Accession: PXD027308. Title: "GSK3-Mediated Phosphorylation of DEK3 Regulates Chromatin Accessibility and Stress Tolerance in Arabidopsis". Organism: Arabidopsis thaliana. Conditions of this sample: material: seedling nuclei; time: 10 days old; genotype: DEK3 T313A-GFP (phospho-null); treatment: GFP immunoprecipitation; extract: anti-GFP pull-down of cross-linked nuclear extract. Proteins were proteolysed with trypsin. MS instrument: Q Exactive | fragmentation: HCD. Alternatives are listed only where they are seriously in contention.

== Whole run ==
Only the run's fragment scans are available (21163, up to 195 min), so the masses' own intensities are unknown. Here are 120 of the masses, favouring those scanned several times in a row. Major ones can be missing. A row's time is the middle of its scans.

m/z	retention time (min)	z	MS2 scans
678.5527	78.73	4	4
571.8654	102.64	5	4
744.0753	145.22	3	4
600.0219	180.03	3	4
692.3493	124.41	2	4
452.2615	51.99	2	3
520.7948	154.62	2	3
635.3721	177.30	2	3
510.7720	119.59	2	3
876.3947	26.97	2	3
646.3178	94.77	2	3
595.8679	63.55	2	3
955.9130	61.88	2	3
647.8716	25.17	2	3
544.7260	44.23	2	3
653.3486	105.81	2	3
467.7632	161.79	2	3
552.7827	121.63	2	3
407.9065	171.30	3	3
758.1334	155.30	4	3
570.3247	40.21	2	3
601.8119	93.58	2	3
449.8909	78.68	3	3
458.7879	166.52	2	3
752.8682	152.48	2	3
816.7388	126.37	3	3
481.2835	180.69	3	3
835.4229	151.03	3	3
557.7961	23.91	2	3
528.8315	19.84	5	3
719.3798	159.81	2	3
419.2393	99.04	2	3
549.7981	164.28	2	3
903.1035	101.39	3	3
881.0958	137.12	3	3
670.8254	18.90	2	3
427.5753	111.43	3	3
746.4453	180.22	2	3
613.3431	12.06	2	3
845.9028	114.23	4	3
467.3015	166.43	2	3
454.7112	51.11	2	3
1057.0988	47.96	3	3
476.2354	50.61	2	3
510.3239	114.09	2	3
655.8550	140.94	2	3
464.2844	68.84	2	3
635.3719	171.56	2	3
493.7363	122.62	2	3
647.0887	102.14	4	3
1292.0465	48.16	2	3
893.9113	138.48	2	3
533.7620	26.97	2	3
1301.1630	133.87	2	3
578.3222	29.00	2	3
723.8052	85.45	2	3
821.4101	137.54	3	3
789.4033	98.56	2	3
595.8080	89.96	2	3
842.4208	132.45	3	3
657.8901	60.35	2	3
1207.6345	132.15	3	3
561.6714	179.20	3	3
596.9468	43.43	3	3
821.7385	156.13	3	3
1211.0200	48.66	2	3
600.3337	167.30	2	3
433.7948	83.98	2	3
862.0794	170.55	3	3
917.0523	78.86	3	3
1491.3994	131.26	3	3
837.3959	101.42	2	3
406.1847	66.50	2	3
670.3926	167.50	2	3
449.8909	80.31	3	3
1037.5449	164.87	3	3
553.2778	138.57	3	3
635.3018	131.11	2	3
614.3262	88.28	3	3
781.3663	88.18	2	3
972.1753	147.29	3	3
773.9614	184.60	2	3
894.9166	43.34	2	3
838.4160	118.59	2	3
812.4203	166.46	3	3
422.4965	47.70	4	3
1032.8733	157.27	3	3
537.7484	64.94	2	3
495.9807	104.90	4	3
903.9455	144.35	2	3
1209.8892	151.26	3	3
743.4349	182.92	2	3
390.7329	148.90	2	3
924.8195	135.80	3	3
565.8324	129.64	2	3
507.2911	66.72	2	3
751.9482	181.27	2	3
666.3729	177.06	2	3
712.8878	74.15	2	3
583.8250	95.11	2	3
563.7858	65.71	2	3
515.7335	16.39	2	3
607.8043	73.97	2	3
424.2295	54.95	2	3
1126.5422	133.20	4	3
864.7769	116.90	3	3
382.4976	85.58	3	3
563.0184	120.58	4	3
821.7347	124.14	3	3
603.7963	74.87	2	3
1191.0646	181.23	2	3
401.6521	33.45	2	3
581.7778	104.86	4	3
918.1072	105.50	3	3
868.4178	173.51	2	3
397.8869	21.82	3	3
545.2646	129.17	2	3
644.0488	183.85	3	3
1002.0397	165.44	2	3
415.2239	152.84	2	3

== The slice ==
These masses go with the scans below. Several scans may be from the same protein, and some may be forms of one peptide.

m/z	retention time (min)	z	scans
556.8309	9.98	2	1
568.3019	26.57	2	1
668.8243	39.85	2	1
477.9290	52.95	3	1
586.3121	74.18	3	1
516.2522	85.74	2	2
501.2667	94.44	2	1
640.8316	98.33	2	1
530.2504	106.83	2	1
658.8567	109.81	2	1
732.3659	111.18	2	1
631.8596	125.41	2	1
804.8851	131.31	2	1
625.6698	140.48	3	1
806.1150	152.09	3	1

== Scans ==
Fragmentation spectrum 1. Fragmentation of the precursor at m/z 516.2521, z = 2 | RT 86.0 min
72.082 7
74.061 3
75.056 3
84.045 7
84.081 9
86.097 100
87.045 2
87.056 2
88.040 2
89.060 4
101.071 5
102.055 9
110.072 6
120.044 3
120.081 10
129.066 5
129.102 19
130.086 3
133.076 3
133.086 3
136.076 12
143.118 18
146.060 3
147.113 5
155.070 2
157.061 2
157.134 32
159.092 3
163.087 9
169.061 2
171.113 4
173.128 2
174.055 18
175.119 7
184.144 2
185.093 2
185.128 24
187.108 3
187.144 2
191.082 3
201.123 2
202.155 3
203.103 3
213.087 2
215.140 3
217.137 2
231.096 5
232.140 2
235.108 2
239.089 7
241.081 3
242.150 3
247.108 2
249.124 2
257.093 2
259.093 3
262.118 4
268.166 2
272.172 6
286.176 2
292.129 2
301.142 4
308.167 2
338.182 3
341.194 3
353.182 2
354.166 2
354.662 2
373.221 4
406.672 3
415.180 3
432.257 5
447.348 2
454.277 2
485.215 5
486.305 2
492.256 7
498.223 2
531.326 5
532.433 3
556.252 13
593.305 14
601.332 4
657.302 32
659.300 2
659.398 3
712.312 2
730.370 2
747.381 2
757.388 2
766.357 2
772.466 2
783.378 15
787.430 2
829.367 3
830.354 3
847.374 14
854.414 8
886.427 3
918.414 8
Suggested sequence: LAW[Trp->Kynurenin]TAM[Oxidation]YR, 0.90
Fragment annotation: 175.119 [y1], 338.182 [y2], 485.215 [y3], 556.252 [y4], 657.302 [y5], 847.374 [y6], 918.414 [y7], 185.128 [b2], 492.256 [y4-CH4SO], 593.305 [y5-CH4SO], 783.378 [y6-CH4SO], 829.367 [y6-H2O], 830.354 [y6-NH3], 854.414 [y7-CH4SO], 157.134 [a2], 262.118 [internal AW[Trp->Kynurenin]], 292.129 [internal W[Trp->Kynurenin]T], 74.061 [Imm-T], 86.097 [Imm-L/I], 136.076 [Imm-Y], 159.092 [Imm-W]

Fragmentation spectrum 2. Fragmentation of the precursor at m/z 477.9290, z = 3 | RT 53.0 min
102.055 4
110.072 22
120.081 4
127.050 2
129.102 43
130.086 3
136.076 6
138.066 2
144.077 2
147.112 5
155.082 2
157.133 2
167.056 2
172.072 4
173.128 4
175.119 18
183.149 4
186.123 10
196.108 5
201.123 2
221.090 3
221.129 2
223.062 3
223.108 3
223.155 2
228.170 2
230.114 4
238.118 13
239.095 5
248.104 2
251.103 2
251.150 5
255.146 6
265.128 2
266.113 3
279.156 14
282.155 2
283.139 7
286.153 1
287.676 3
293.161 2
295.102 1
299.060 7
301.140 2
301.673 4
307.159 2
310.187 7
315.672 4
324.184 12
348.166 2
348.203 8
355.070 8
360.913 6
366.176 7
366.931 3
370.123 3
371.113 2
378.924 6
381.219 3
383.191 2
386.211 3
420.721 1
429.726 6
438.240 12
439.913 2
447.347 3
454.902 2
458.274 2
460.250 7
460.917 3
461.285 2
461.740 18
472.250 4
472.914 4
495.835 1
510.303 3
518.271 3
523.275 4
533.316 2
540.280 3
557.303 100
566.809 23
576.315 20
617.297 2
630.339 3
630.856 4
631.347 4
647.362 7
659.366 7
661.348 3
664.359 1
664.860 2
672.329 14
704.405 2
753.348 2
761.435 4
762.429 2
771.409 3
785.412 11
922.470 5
Suggested sequence: NGKPLHLDPGLDR, 0.99
Fragment annotation: 175.119 [y1], 460.250 [y4], 557.303 [y5], 279.156 [y5²⁺], 672.329 [y6], 785.412 [y7], 922.470 [y8], 461.740 [y8²⁺], 566.809 [y10²⁺], 630.856 [y11²⁺], 659.366 [y12²⁺], 439.913 [y12³⁺], 172.072 [b2], 510.303 [b5], 647.362 [b6], 324.184 [b6²⁺], 438.240 [b8²⁺], 540.280 [y5-NH3], 282.155 [b3-H2O], 283.139 [b3-NH3], 630.339 [b6-NH3], 315.672 [b6-NH3²⁺], 429.726 [b8-NH3²⁺], 144.077 [a2], 472.250 [precursor-NH3³⁺], 155.082 [internal PG], 186.123 [internal GK], 223.155 [internal LH-CO], 251.150 [internal LH], 348.203 [internal PLH], 366.176 [internal HLD], 383.191 [internal LDPG], 461.285 [internal PLHL], 576.315 [internal PLHLD], 110.072 [Imm-H]

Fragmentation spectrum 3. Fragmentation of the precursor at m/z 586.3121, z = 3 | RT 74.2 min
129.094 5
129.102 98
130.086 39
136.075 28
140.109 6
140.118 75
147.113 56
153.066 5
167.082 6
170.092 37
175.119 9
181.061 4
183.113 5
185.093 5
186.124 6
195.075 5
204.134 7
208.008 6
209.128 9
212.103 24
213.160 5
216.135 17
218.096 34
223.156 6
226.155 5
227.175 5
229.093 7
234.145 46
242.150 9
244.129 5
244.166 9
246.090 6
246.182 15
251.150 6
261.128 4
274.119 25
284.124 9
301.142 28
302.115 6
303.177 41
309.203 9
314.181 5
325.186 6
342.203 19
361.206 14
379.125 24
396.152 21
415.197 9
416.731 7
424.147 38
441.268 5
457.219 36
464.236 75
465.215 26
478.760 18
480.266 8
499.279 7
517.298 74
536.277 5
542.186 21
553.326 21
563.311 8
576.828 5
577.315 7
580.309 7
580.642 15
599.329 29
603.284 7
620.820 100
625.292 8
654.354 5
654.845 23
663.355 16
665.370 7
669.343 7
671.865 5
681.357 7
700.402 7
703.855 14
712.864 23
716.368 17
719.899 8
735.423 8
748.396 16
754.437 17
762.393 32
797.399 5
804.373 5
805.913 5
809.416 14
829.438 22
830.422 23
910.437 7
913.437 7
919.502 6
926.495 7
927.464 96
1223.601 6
Suggested sequence: unassigned

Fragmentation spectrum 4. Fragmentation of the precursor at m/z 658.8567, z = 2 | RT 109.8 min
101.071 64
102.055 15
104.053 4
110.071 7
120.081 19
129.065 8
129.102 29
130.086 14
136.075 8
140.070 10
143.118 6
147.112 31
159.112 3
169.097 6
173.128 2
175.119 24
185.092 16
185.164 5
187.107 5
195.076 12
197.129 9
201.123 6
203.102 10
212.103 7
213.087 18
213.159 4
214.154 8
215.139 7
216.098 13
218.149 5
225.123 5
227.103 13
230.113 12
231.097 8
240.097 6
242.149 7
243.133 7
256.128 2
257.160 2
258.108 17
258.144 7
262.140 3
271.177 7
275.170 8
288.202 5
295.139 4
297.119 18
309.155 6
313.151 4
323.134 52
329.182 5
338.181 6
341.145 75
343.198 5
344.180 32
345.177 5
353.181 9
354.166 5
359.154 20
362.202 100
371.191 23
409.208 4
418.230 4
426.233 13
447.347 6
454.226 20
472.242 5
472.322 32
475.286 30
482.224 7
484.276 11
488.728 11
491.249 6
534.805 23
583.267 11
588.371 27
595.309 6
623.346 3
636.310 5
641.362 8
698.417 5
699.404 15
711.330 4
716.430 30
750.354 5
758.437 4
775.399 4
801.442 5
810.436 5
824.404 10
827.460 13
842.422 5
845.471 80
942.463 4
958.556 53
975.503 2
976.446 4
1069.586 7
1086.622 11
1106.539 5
Suggested sequence: ETQIEQLISQK, 0.99
Fragment annotation: 147.112 [y1], 275.170 [y2], 362.202 [y3], 475.286 [y4], 588.371 [y5], 716.430 [y6], 845.471 [y7], 958.556 [y8], 1086.622 [y9], 231.097 [b2], 359.154 [b3], 472.242 [b4], 842.422 [b7], 129.102 [y1-H2O], 130.086 [y1-NH3], 257.160 [y2-H2O], 258.144 [y2-NH3], 345.177 [y3-NH3], 698.417 [y6-H2O], 699.404 [y6-NH3], 827.460 [y7-H2O], 1069.586 [y9-NH3], 534.805 [y9-H2O²⁺], 213.087 [b2-H2O], 341.145 [b3-H2O], 454.226 [b4-H2O], 583.267 [b5-H2O], 711.330 [b6-H2O], 824.404 [b7-H2O], 102.055 [a1], 203.102 [a2], 173.128 [internal IS-CO], 201.123 [internal IS], 212.103 [internal TQ-H2O], 214.154 [internal QI-CO], 215.139 [internal IE-CO], 216.098 [internal SQ], 225.123 [internal IE-H2O], 230.113 [internal TQ], 240.097 [internal EQ-H2O], 242.149 [internal QI], 243.133 [internal IE], 258.108 [internal EQ], 329.182 [internal ISQ], 343.198 [internal TQI], 353.181 [internal QIE-H2O], 371.191 [internal QIE], 484.276 [internal IEQL], 101.071 [Imm-Q]

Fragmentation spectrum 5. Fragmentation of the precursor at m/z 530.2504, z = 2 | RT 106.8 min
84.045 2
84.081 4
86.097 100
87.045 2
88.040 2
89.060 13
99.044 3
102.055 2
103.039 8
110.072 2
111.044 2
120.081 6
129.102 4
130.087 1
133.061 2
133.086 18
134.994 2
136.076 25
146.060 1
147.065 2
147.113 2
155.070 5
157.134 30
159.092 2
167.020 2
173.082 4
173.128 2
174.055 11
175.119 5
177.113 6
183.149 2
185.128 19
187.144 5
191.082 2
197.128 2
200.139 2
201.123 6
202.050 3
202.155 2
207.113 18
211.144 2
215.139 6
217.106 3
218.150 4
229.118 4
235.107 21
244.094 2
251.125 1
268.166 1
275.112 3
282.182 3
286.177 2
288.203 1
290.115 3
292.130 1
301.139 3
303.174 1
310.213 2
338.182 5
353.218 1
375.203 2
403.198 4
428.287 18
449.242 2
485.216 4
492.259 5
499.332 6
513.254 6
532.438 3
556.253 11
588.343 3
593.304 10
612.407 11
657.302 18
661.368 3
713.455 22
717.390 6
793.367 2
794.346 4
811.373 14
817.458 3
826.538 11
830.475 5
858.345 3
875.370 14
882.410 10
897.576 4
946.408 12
Relative to scan 1, this peptide measures about 28.00 Da heavier. Recurring here: scan 1's b2, y1, y2, y3, y4 and y5. Moved by the same mass: scan 1's y6 to 875.370, y7 to 946.408.
Suggested sequence: LAW[Dioxidation]TAM[Oxidation]YR, 0.90
Fragment annotation: 175.119 [y1], 338.182 [y2], 485.216 [y3], 556.253 [y4], 657.302 [y5], 875.370 [y6], 946.408 [y7], 185.128 [b2], 403.198 [b3], 492.259 [y4-CH4SO], 593.304 [y5-CH4SO], 811.373 [y6-CH4SO], 858.345 [y6-NH3], 882.410 [y7-CH4SO], 157.134 [a2], 375.203 [a3], 290.115 [internal AW[Dioxidation]], 86.097 [Imm-L/I], 136.076 [Imm-Y], 159.092 [Imm-W]

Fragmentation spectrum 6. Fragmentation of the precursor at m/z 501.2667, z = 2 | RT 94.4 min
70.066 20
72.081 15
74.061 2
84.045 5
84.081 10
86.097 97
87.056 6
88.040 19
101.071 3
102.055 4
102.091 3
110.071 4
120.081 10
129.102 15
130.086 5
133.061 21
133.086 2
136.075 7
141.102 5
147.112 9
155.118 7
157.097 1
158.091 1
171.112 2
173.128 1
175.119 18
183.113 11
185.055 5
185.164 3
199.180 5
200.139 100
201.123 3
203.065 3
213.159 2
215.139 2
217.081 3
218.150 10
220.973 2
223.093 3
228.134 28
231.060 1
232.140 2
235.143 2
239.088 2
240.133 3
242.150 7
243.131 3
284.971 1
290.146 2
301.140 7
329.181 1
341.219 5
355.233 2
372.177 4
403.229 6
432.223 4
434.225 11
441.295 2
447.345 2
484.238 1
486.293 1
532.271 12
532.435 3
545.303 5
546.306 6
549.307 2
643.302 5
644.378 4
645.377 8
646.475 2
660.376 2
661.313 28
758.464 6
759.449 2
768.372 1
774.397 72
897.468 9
Suggested sequence: NIIEEIDR, 0.99
Fragment annotation: 175.119 [y1], 290.146 [y2], 403.229 [y3], 532.271 [y4], 661.313 [y5], 774.397 [y6], 228.134 [b2], 341.219 [b3], 158.091 [y1-NH3], 643.302 [y5-H2O], 87.056 [a1], 200.139 [a2], 215.139 [internal IE-CO], 243.131 [internal IE], 372.177 [internal IEE], 84.045 [Imm-E-H2O], 86.097 [Imm-L/I], 88.040 [Imm-D], 102.055 [Imm-E]

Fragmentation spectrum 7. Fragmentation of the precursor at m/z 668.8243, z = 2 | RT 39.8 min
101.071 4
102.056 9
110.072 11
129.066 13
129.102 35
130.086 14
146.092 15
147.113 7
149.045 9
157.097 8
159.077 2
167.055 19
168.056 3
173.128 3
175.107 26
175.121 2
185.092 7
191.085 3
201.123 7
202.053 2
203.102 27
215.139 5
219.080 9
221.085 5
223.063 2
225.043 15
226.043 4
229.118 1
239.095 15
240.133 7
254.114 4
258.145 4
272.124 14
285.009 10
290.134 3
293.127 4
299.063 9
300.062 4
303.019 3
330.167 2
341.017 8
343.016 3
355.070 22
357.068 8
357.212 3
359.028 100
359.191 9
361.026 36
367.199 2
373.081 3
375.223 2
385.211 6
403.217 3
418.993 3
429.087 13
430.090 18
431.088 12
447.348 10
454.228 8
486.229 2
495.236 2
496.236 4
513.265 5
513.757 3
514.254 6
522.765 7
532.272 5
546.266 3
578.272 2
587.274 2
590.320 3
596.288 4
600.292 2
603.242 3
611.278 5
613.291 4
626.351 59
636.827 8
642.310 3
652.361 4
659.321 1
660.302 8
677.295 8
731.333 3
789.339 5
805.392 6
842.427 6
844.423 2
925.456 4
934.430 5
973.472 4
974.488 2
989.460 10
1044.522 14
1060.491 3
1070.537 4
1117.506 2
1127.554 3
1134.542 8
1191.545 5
Suggested sequence: no reliable match

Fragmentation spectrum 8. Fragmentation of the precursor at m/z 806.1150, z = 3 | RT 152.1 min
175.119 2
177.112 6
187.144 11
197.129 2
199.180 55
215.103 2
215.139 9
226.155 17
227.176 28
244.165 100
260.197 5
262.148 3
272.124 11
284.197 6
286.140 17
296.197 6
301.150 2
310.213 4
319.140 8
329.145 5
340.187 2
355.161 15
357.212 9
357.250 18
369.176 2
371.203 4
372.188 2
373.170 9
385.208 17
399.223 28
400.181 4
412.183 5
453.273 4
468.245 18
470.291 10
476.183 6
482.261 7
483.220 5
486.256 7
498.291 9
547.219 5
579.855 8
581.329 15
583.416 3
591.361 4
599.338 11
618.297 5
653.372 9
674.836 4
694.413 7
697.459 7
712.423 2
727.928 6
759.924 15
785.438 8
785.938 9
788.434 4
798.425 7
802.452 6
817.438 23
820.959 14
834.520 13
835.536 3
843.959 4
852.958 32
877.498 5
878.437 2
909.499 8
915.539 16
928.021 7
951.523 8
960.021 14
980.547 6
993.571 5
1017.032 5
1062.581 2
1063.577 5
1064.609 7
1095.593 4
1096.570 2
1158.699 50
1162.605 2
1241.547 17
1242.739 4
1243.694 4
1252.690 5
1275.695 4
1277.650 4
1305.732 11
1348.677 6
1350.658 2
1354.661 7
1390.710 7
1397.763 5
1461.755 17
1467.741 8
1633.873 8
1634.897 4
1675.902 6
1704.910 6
Suggested sequence: LLGDVTIAN[Deamidated]GGVM[Oxidation]PNIHNLLLPK, 0.99
Fragment annotation: 244.165 [y2], 357.250 [y3], 583.416 [y5], 697.459 [y6], 834.520 [y7], 1158.699 [y10], 579.855 [y10²⁺], 1305.732 [y11], 653.372 [y11²⁺], 759.924 [y14²⁺], 1633.873 [y15], 817.438 [y15²⁺], 1704.910 [y16], 852.958 [y16²⁺], 909.499 [y17²⁺], 960.021 [y18²⁺], 227.176 [b2], 284.197 [b3], 399.223 [b4], 498.291 [b5], 599.338 [b6], 712.423 [b7], 226.155 [y2-H2O], 727.928 [y14-CH4SO²⁺], 785.438 [y15-CH4SO²⁺], 820.959 [y16-CH4SO²⁺], 877.498 [y17-CH4SO²⁺], 928.021 [y18-CH4SO²⁺], 581.329 [b6-H2O], 694.413 [b7-H2O], 199.180 [a2], 187.144 [internal TI-CO], 197.129 [internal TI-H2O], 215.103 [internal DV], 215.139 [internal TI], 272.124 [internal GDV], 286.140 [internal LGD], 329.145 [internal N[Deamidated]GGV], 373.170 [internal GDVT], 385.208 [internal LGDV], 785.938 [y15-CH4SO²⁺ M+1]

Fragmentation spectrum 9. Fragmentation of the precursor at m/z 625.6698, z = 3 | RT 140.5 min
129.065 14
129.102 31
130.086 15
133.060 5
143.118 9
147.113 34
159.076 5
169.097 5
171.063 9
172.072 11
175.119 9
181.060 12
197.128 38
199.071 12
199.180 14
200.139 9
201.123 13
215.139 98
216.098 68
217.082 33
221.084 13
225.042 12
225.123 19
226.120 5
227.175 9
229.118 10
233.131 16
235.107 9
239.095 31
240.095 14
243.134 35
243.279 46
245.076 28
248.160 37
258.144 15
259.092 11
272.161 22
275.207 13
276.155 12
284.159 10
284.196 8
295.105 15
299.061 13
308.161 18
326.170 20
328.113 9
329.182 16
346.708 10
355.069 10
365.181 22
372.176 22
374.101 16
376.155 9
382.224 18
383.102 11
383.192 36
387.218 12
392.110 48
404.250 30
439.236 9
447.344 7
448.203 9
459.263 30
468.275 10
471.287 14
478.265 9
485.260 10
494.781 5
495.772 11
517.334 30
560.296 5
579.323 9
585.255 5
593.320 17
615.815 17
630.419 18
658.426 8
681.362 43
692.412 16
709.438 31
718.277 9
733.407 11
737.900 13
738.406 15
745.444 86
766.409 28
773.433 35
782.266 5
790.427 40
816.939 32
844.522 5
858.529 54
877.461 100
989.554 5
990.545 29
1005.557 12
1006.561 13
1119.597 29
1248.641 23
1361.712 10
Suggested sequence: ELTGLLEEISGSEELKK, 0.98
Fragment annotation: 147.113 [y1], 275.207 [y2], 517.334 [y4], 733.407 [y6], 790.427 [y7], 877.461 [y8], 439.236 [y8²⁺], 990.545 [y9], 495.772 [y9²⁺], 1119.597 [y10], 560.296 [y10²⁺], 1248.641 [y11], 1361.712 [y12], 681.362 [y12²⁺], 737.900 [y13²⁺], 766.409 [y14²⁺], 816.939 [y15²⁺], 243.134 [b2], 129.102 [y1-H2O], 130.086 [y1-NH3], 615.815 [y11-H2O²⁺], 225.123 [b2-H2O], 326.170 [b3-H2O], 383.192 [b4-H2O], 738.406 [b7-H2O], 215.139 [a2], 258.144 [internal ISG], 272.161 [internal LTG], 284.196 [internal GLL], 372.176 [internal LEE], 485.260 [internal LLEE]

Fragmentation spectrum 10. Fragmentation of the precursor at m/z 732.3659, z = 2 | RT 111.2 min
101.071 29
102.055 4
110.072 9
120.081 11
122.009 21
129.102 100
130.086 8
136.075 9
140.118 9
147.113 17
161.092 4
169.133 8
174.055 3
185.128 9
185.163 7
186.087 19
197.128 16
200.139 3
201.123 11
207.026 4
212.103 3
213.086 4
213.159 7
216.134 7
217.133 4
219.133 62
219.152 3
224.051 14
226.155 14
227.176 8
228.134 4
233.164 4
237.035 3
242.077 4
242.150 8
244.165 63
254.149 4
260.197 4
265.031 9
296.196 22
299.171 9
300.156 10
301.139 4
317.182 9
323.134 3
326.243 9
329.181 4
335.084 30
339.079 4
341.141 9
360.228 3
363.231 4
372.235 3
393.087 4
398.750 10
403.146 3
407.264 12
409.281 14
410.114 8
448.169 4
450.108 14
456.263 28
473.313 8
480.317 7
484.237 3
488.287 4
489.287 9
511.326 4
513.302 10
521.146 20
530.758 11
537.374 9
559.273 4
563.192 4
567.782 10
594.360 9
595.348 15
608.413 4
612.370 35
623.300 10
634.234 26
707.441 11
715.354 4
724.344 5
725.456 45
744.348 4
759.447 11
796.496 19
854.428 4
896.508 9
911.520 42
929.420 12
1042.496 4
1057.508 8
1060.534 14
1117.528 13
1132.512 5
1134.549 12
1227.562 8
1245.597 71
Suggested sequence: TSKPVVIADC[+45.9877]GQIS, 0.90
Fragment annotation: 219.133 [y2], 317.182 [b3], 513.302 [b5], 612.370 [b6], 725.456 [b7], 363.231 [b7²⁺], 796.496 [b8], 398.750 [b8²⁺], 911.520 [b9], 456.263 [b9²⁺], 530.758 [b10²⁺], 1117.528 [b11], 559.273 [b11²⁺], 1245.597 [b12], 623.300 [b12²⁺], 201.123 [y2-H2O], 329.181 [y3-H2O], 299.171 [b3-H2O], 300.156 [b3-NH3], 594.360 [b6-H2O], 595.348 [b6-NH3], 707.441 [b7-H2O], 1042.496 [b10-H2O], 161.092 [a2], 296.196 [internal PVV], 335.084 [internal C[+45.9877]GQ], 393.087 [internal ADC[+45.9877]G], 409.281 [internal PVVI], 448.169 [internal C[+45.9877]GQI], 450.108 [internal DC[+45.9877]GQ], 480.317 [internal PVVIA], 101.071 [Imm-Q]

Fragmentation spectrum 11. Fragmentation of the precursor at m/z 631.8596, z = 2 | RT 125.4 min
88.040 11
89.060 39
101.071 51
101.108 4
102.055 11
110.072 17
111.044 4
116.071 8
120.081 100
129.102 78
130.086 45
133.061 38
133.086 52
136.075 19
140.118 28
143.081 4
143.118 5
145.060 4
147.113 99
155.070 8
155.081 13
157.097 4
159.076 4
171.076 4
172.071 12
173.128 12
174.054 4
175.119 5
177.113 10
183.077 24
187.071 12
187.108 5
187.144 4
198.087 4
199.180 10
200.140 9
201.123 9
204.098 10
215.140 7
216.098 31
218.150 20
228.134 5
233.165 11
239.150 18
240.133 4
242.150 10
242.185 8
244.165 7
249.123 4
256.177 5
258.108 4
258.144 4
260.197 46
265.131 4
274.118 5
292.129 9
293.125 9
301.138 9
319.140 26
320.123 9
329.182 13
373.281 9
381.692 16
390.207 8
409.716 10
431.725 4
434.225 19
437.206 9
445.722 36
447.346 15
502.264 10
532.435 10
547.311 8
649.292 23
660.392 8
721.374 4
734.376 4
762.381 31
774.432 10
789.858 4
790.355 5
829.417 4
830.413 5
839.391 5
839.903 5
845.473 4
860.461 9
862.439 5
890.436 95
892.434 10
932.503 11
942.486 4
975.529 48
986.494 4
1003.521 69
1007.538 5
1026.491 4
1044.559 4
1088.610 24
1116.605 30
Suggested sequence: VRFPC[+45.9877]IQIIK, 0.90
Fragment annotation: 147.113 [y1], 260.197 [y2], 373.281 [y3], 1007.538 [y8], 256.177 [b2], 649.292 [b5], 762.381 [b6], 381.692 [b6²⁺], 890.436 [b7], 445.722 [b7²⁺], 1003.521 [b8], 502.264 [b8²⁺], 1116.605 [b9], 129.102 [y1-H2O], 130.086 [y1-NH3], 242.185 [y2-H2O], 239.150 [b2-NH3], 437.206 [b7-NH3²⁺], 986.494 [b8-NH3], 862.439 [a7], 975.529 [a8], 1088.610 [a9], 242.150 [internal IQ], 101.071 [Imm-Q], 101.108 [Imm-K], 120.081 [Imm-F]

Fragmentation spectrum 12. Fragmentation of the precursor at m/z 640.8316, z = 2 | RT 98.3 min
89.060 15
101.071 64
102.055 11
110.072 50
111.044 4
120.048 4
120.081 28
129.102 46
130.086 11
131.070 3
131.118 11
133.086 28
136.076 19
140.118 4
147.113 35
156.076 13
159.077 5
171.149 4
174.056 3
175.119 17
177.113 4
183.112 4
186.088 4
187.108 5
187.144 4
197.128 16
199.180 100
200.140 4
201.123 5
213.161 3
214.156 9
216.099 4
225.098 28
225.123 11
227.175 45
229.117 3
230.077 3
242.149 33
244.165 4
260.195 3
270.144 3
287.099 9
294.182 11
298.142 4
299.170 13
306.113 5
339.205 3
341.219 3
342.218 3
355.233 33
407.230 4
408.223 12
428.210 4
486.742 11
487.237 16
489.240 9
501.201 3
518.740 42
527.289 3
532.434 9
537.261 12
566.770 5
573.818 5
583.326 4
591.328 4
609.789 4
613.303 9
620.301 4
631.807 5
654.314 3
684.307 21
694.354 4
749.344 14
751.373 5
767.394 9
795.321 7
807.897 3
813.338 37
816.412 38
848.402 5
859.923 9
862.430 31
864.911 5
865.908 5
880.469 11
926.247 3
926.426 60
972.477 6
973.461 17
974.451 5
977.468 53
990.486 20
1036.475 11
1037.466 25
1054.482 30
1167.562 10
Suggested sequence: ILQLEM[Oxidation]ENFK, 0.99
Fragment annotation: 147.113 [y1], 294.182 [y2], 408.223 [y3], 537.261 [y4], 684.307 [y5], 813.338 [y6], 926.426 [y7], 1054.482 [y8], 1167.562 [y9], 227.175 [b2], 355.233 [b3], 129.102 [y1-H2O], 130.086 [y1-NH3], 620.301 [y5-CH4SO], 749.344 [y6-CH4SO], 795.321 [y6-H2O], 862.430 [y7-CH4SO], 990.486 [y8-CH4SO], 1036.475 [y8-H2O], 1037.466 [y8-NH3], 518.740 [y8-H2O²⁺], 199.180 [a2], 101.071 [Imm-Q], 102.055 [Imm-E], 120.081 [Imm-F]

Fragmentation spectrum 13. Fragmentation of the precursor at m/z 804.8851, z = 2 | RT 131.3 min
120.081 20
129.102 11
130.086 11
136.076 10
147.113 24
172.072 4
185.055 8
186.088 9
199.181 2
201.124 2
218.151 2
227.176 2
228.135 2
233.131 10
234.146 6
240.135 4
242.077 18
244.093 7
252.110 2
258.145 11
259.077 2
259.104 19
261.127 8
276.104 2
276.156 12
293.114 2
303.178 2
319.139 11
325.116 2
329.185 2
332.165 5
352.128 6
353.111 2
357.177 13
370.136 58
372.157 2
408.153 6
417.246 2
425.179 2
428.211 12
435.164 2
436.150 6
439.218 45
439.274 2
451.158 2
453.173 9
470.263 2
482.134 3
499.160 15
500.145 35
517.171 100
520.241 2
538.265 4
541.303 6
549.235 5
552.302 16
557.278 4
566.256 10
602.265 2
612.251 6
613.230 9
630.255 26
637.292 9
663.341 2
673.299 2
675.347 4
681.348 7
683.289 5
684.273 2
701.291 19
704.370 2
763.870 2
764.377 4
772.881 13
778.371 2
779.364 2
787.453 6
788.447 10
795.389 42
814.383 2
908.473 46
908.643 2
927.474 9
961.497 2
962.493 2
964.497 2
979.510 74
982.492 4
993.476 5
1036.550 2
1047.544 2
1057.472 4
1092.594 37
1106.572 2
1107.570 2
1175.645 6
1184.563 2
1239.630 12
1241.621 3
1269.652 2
Suggested sequence: SN[Ammonia-loss]GQM[Oxidation]LAINEIYEK, 0.50; else SNGQ[Ammonia-loss]M[Oxidation]LAINEIYEK, 0.25
These differ only in where the modification sits.
Fragment annotation, taking the likeliest candidate: 147.113 [y1], 276.156 [y2], 439.218 [y3], 552.302 [y4], 681.348 [y5], 795.389 [y6], 908.473 [y7], 979.510 [y8], 1092.594 [y9], 1239.630 [y10], 185.055 [b2], 242.077 [b3], 370.136 [b4], 517.171 [b5], 630.255 [b6], 701.291 [b7], 814.383 [b8], 129.102 [y1-H2O], 130.086 [y1-NH3], 258.145 [y2-H2O], 663.341 [y5-H2O], 961.497 [y8-H2O], 675.347 [y11-H2O²⁺], 352.128 [b4-H2O], 353.111 [b4-NH3], 453.173 [b5-CH4SO], 499.160 [b5-H2O], 500.145 [b5-NH3], 566.256 [b6-CH4SO], 613.230 [b6-NH3], 637.292 [b7-CH4SO], 673.299 [a7], 772.881 [precursor-CH4SO²⁺], 186.088 [internal GQ], 228.135 [internal IN], 233.131 [internal M[Oxidation]L-CO], 244.093 [internal NE], 261.127 [internal M[Oxidation]L], 276.104 [internal QM[Oxidation]], 293.114 [internal YE], 332.165 [internal M[Oxidation]LA], 357.177 [internal INE], 428.211 [internal AINE], 470.263 [internal INEI], 520.241 [internal NEIY], 136.076 [Imm-Y]

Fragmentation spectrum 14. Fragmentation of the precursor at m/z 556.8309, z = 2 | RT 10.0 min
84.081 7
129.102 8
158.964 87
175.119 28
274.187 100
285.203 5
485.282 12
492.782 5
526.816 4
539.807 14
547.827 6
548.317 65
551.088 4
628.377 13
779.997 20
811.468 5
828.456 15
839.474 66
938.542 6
Suggested sequence: KRAEKPEVR, 0.98
Fragment annotation: 175.119 [y1], 274.187 [y2], 628.377 [y5], 828.456 [y7], 492.782 [y8²⁺], 285.203 [b2], 485.282 [b4], 839.474 [b7], 938.542 [b8], 547.827 [precursor-H2O²⁺], 548.317 [precursor-NH3²⁺], 84.081 [Imm-K-NH3]

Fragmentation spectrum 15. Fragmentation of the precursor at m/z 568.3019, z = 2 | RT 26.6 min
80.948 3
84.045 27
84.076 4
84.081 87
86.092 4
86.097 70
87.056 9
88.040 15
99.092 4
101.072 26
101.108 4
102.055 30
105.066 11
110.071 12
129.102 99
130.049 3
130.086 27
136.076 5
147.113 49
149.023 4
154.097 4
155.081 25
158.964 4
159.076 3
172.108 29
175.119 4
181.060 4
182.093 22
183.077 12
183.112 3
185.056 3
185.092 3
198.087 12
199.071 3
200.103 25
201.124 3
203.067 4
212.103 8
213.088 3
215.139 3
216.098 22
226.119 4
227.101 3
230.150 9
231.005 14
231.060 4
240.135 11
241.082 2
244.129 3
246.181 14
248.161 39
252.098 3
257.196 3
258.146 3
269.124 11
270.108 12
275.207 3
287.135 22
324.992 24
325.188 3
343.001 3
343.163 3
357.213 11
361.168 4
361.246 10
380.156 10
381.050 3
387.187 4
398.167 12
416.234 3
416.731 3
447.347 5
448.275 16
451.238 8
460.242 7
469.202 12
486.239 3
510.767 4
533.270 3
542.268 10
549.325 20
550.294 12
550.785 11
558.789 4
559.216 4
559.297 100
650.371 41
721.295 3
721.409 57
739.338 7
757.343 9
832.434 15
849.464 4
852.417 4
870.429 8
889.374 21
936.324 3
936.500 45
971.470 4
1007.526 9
Suggested sequence: QASQATTSITK, 0.99
Fragment annotation: 147.113 [y1], 248.161 [y2], 361.246 [y3], 448.275 [y4], 549.325 [y5], 650.371 [y6], 721.409 [y7], 849.464 [y8], 936.500 [y9], 200.103 [b2], 287.135 [b3], 129.102 [y1-H2O], 130.086 [y1-NH3], 230.150 [y2-H2O], 832.434 [y8-NH3], 416.234 [y8-H2O²⁺], 460.242 [y9-NH3²⁺], 182.093 [b2-H2O], 183.077 [b2-NH3], 269.124 [b3-H2O], 270.108 [b3-NH3], 398.167 [b4-NH3], 469.202 [b5-NH3], 757.343 [b8-H2O], 870.429 [b9-H2O], 101.072 [a1], 172.108 [a2], 559.297 [precursor-H2O²⁺], 159.076 [internal AS], 183.112 [internal SI-H2O], 198.087 [internal SQ-H2O], 201.124 [internal SI], 215.139 [internal IT], 216.098 [internal SQ], 84.045 [Imm-Q-NH3], 84.081 [Imm-K-NH3], 86.097 [Imm-L/I], 101.108 [Imm-K]

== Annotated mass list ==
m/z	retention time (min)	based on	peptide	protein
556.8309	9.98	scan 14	KRAEKPEVR	RPL24B (or a close relative)
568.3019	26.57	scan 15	QASQATTSITK	SMC1
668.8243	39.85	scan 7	unknown	-
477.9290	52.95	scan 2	NGKPLHLDPGLDR	HDT3
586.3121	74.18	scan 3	unknown	-
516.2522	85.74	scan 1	LAW[Trp->Kynurenin]TAM[Oxidation]YR	RPL24B
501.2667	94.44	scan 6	NIIEEIDR	SMC1
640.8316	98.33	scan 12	ILQLEM[Oxidation]ENFK	SMC1
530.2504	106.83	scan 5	LAW[Dioxidation]TAM[Oxidation]YR	RPL24B
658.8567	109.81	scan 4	ETQIEQLISQK	SMC1
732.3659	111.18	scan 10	TSKPVVIADC[+45.9877]GQIS	CYP19-1
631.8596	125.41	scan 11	VRFPC[+45.9877]IQIIK	RPL18AB (or a close relative)
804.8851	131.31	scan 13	SN[Ammonia-loss]GQM[Oxidation]LAINEIYEK (only a guess)	RPL18AB, if the peptide is right
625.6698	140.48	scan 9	ELTGLLEEISGSEELKK	SMC1
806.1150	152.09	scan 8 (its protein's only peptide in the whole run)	LLGDVTIAN[Deamidated]GGVM[Oxidation]PNIHNLLLPK	RAT5 (or a close relative) (rests on one peptide)

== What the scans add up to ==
- Scans 1, 5 and 14: 2 peptides of Large ribosomal subunit protein eL24y (RPL24B, P38666). These scans cover residues 51-58 and 96-104 of its 163 residues. 1 of the peptides could also come from a close relative.
- Scans 4, 6, 9, 12 and 15: 5 peptides of Structural maintenance of chromosomes protein 1 (SMC1, Q6Q1P4). These scans cover residues 11-20, 160-176, 740-747, 899-909 and 918-928 of its 1218 residues.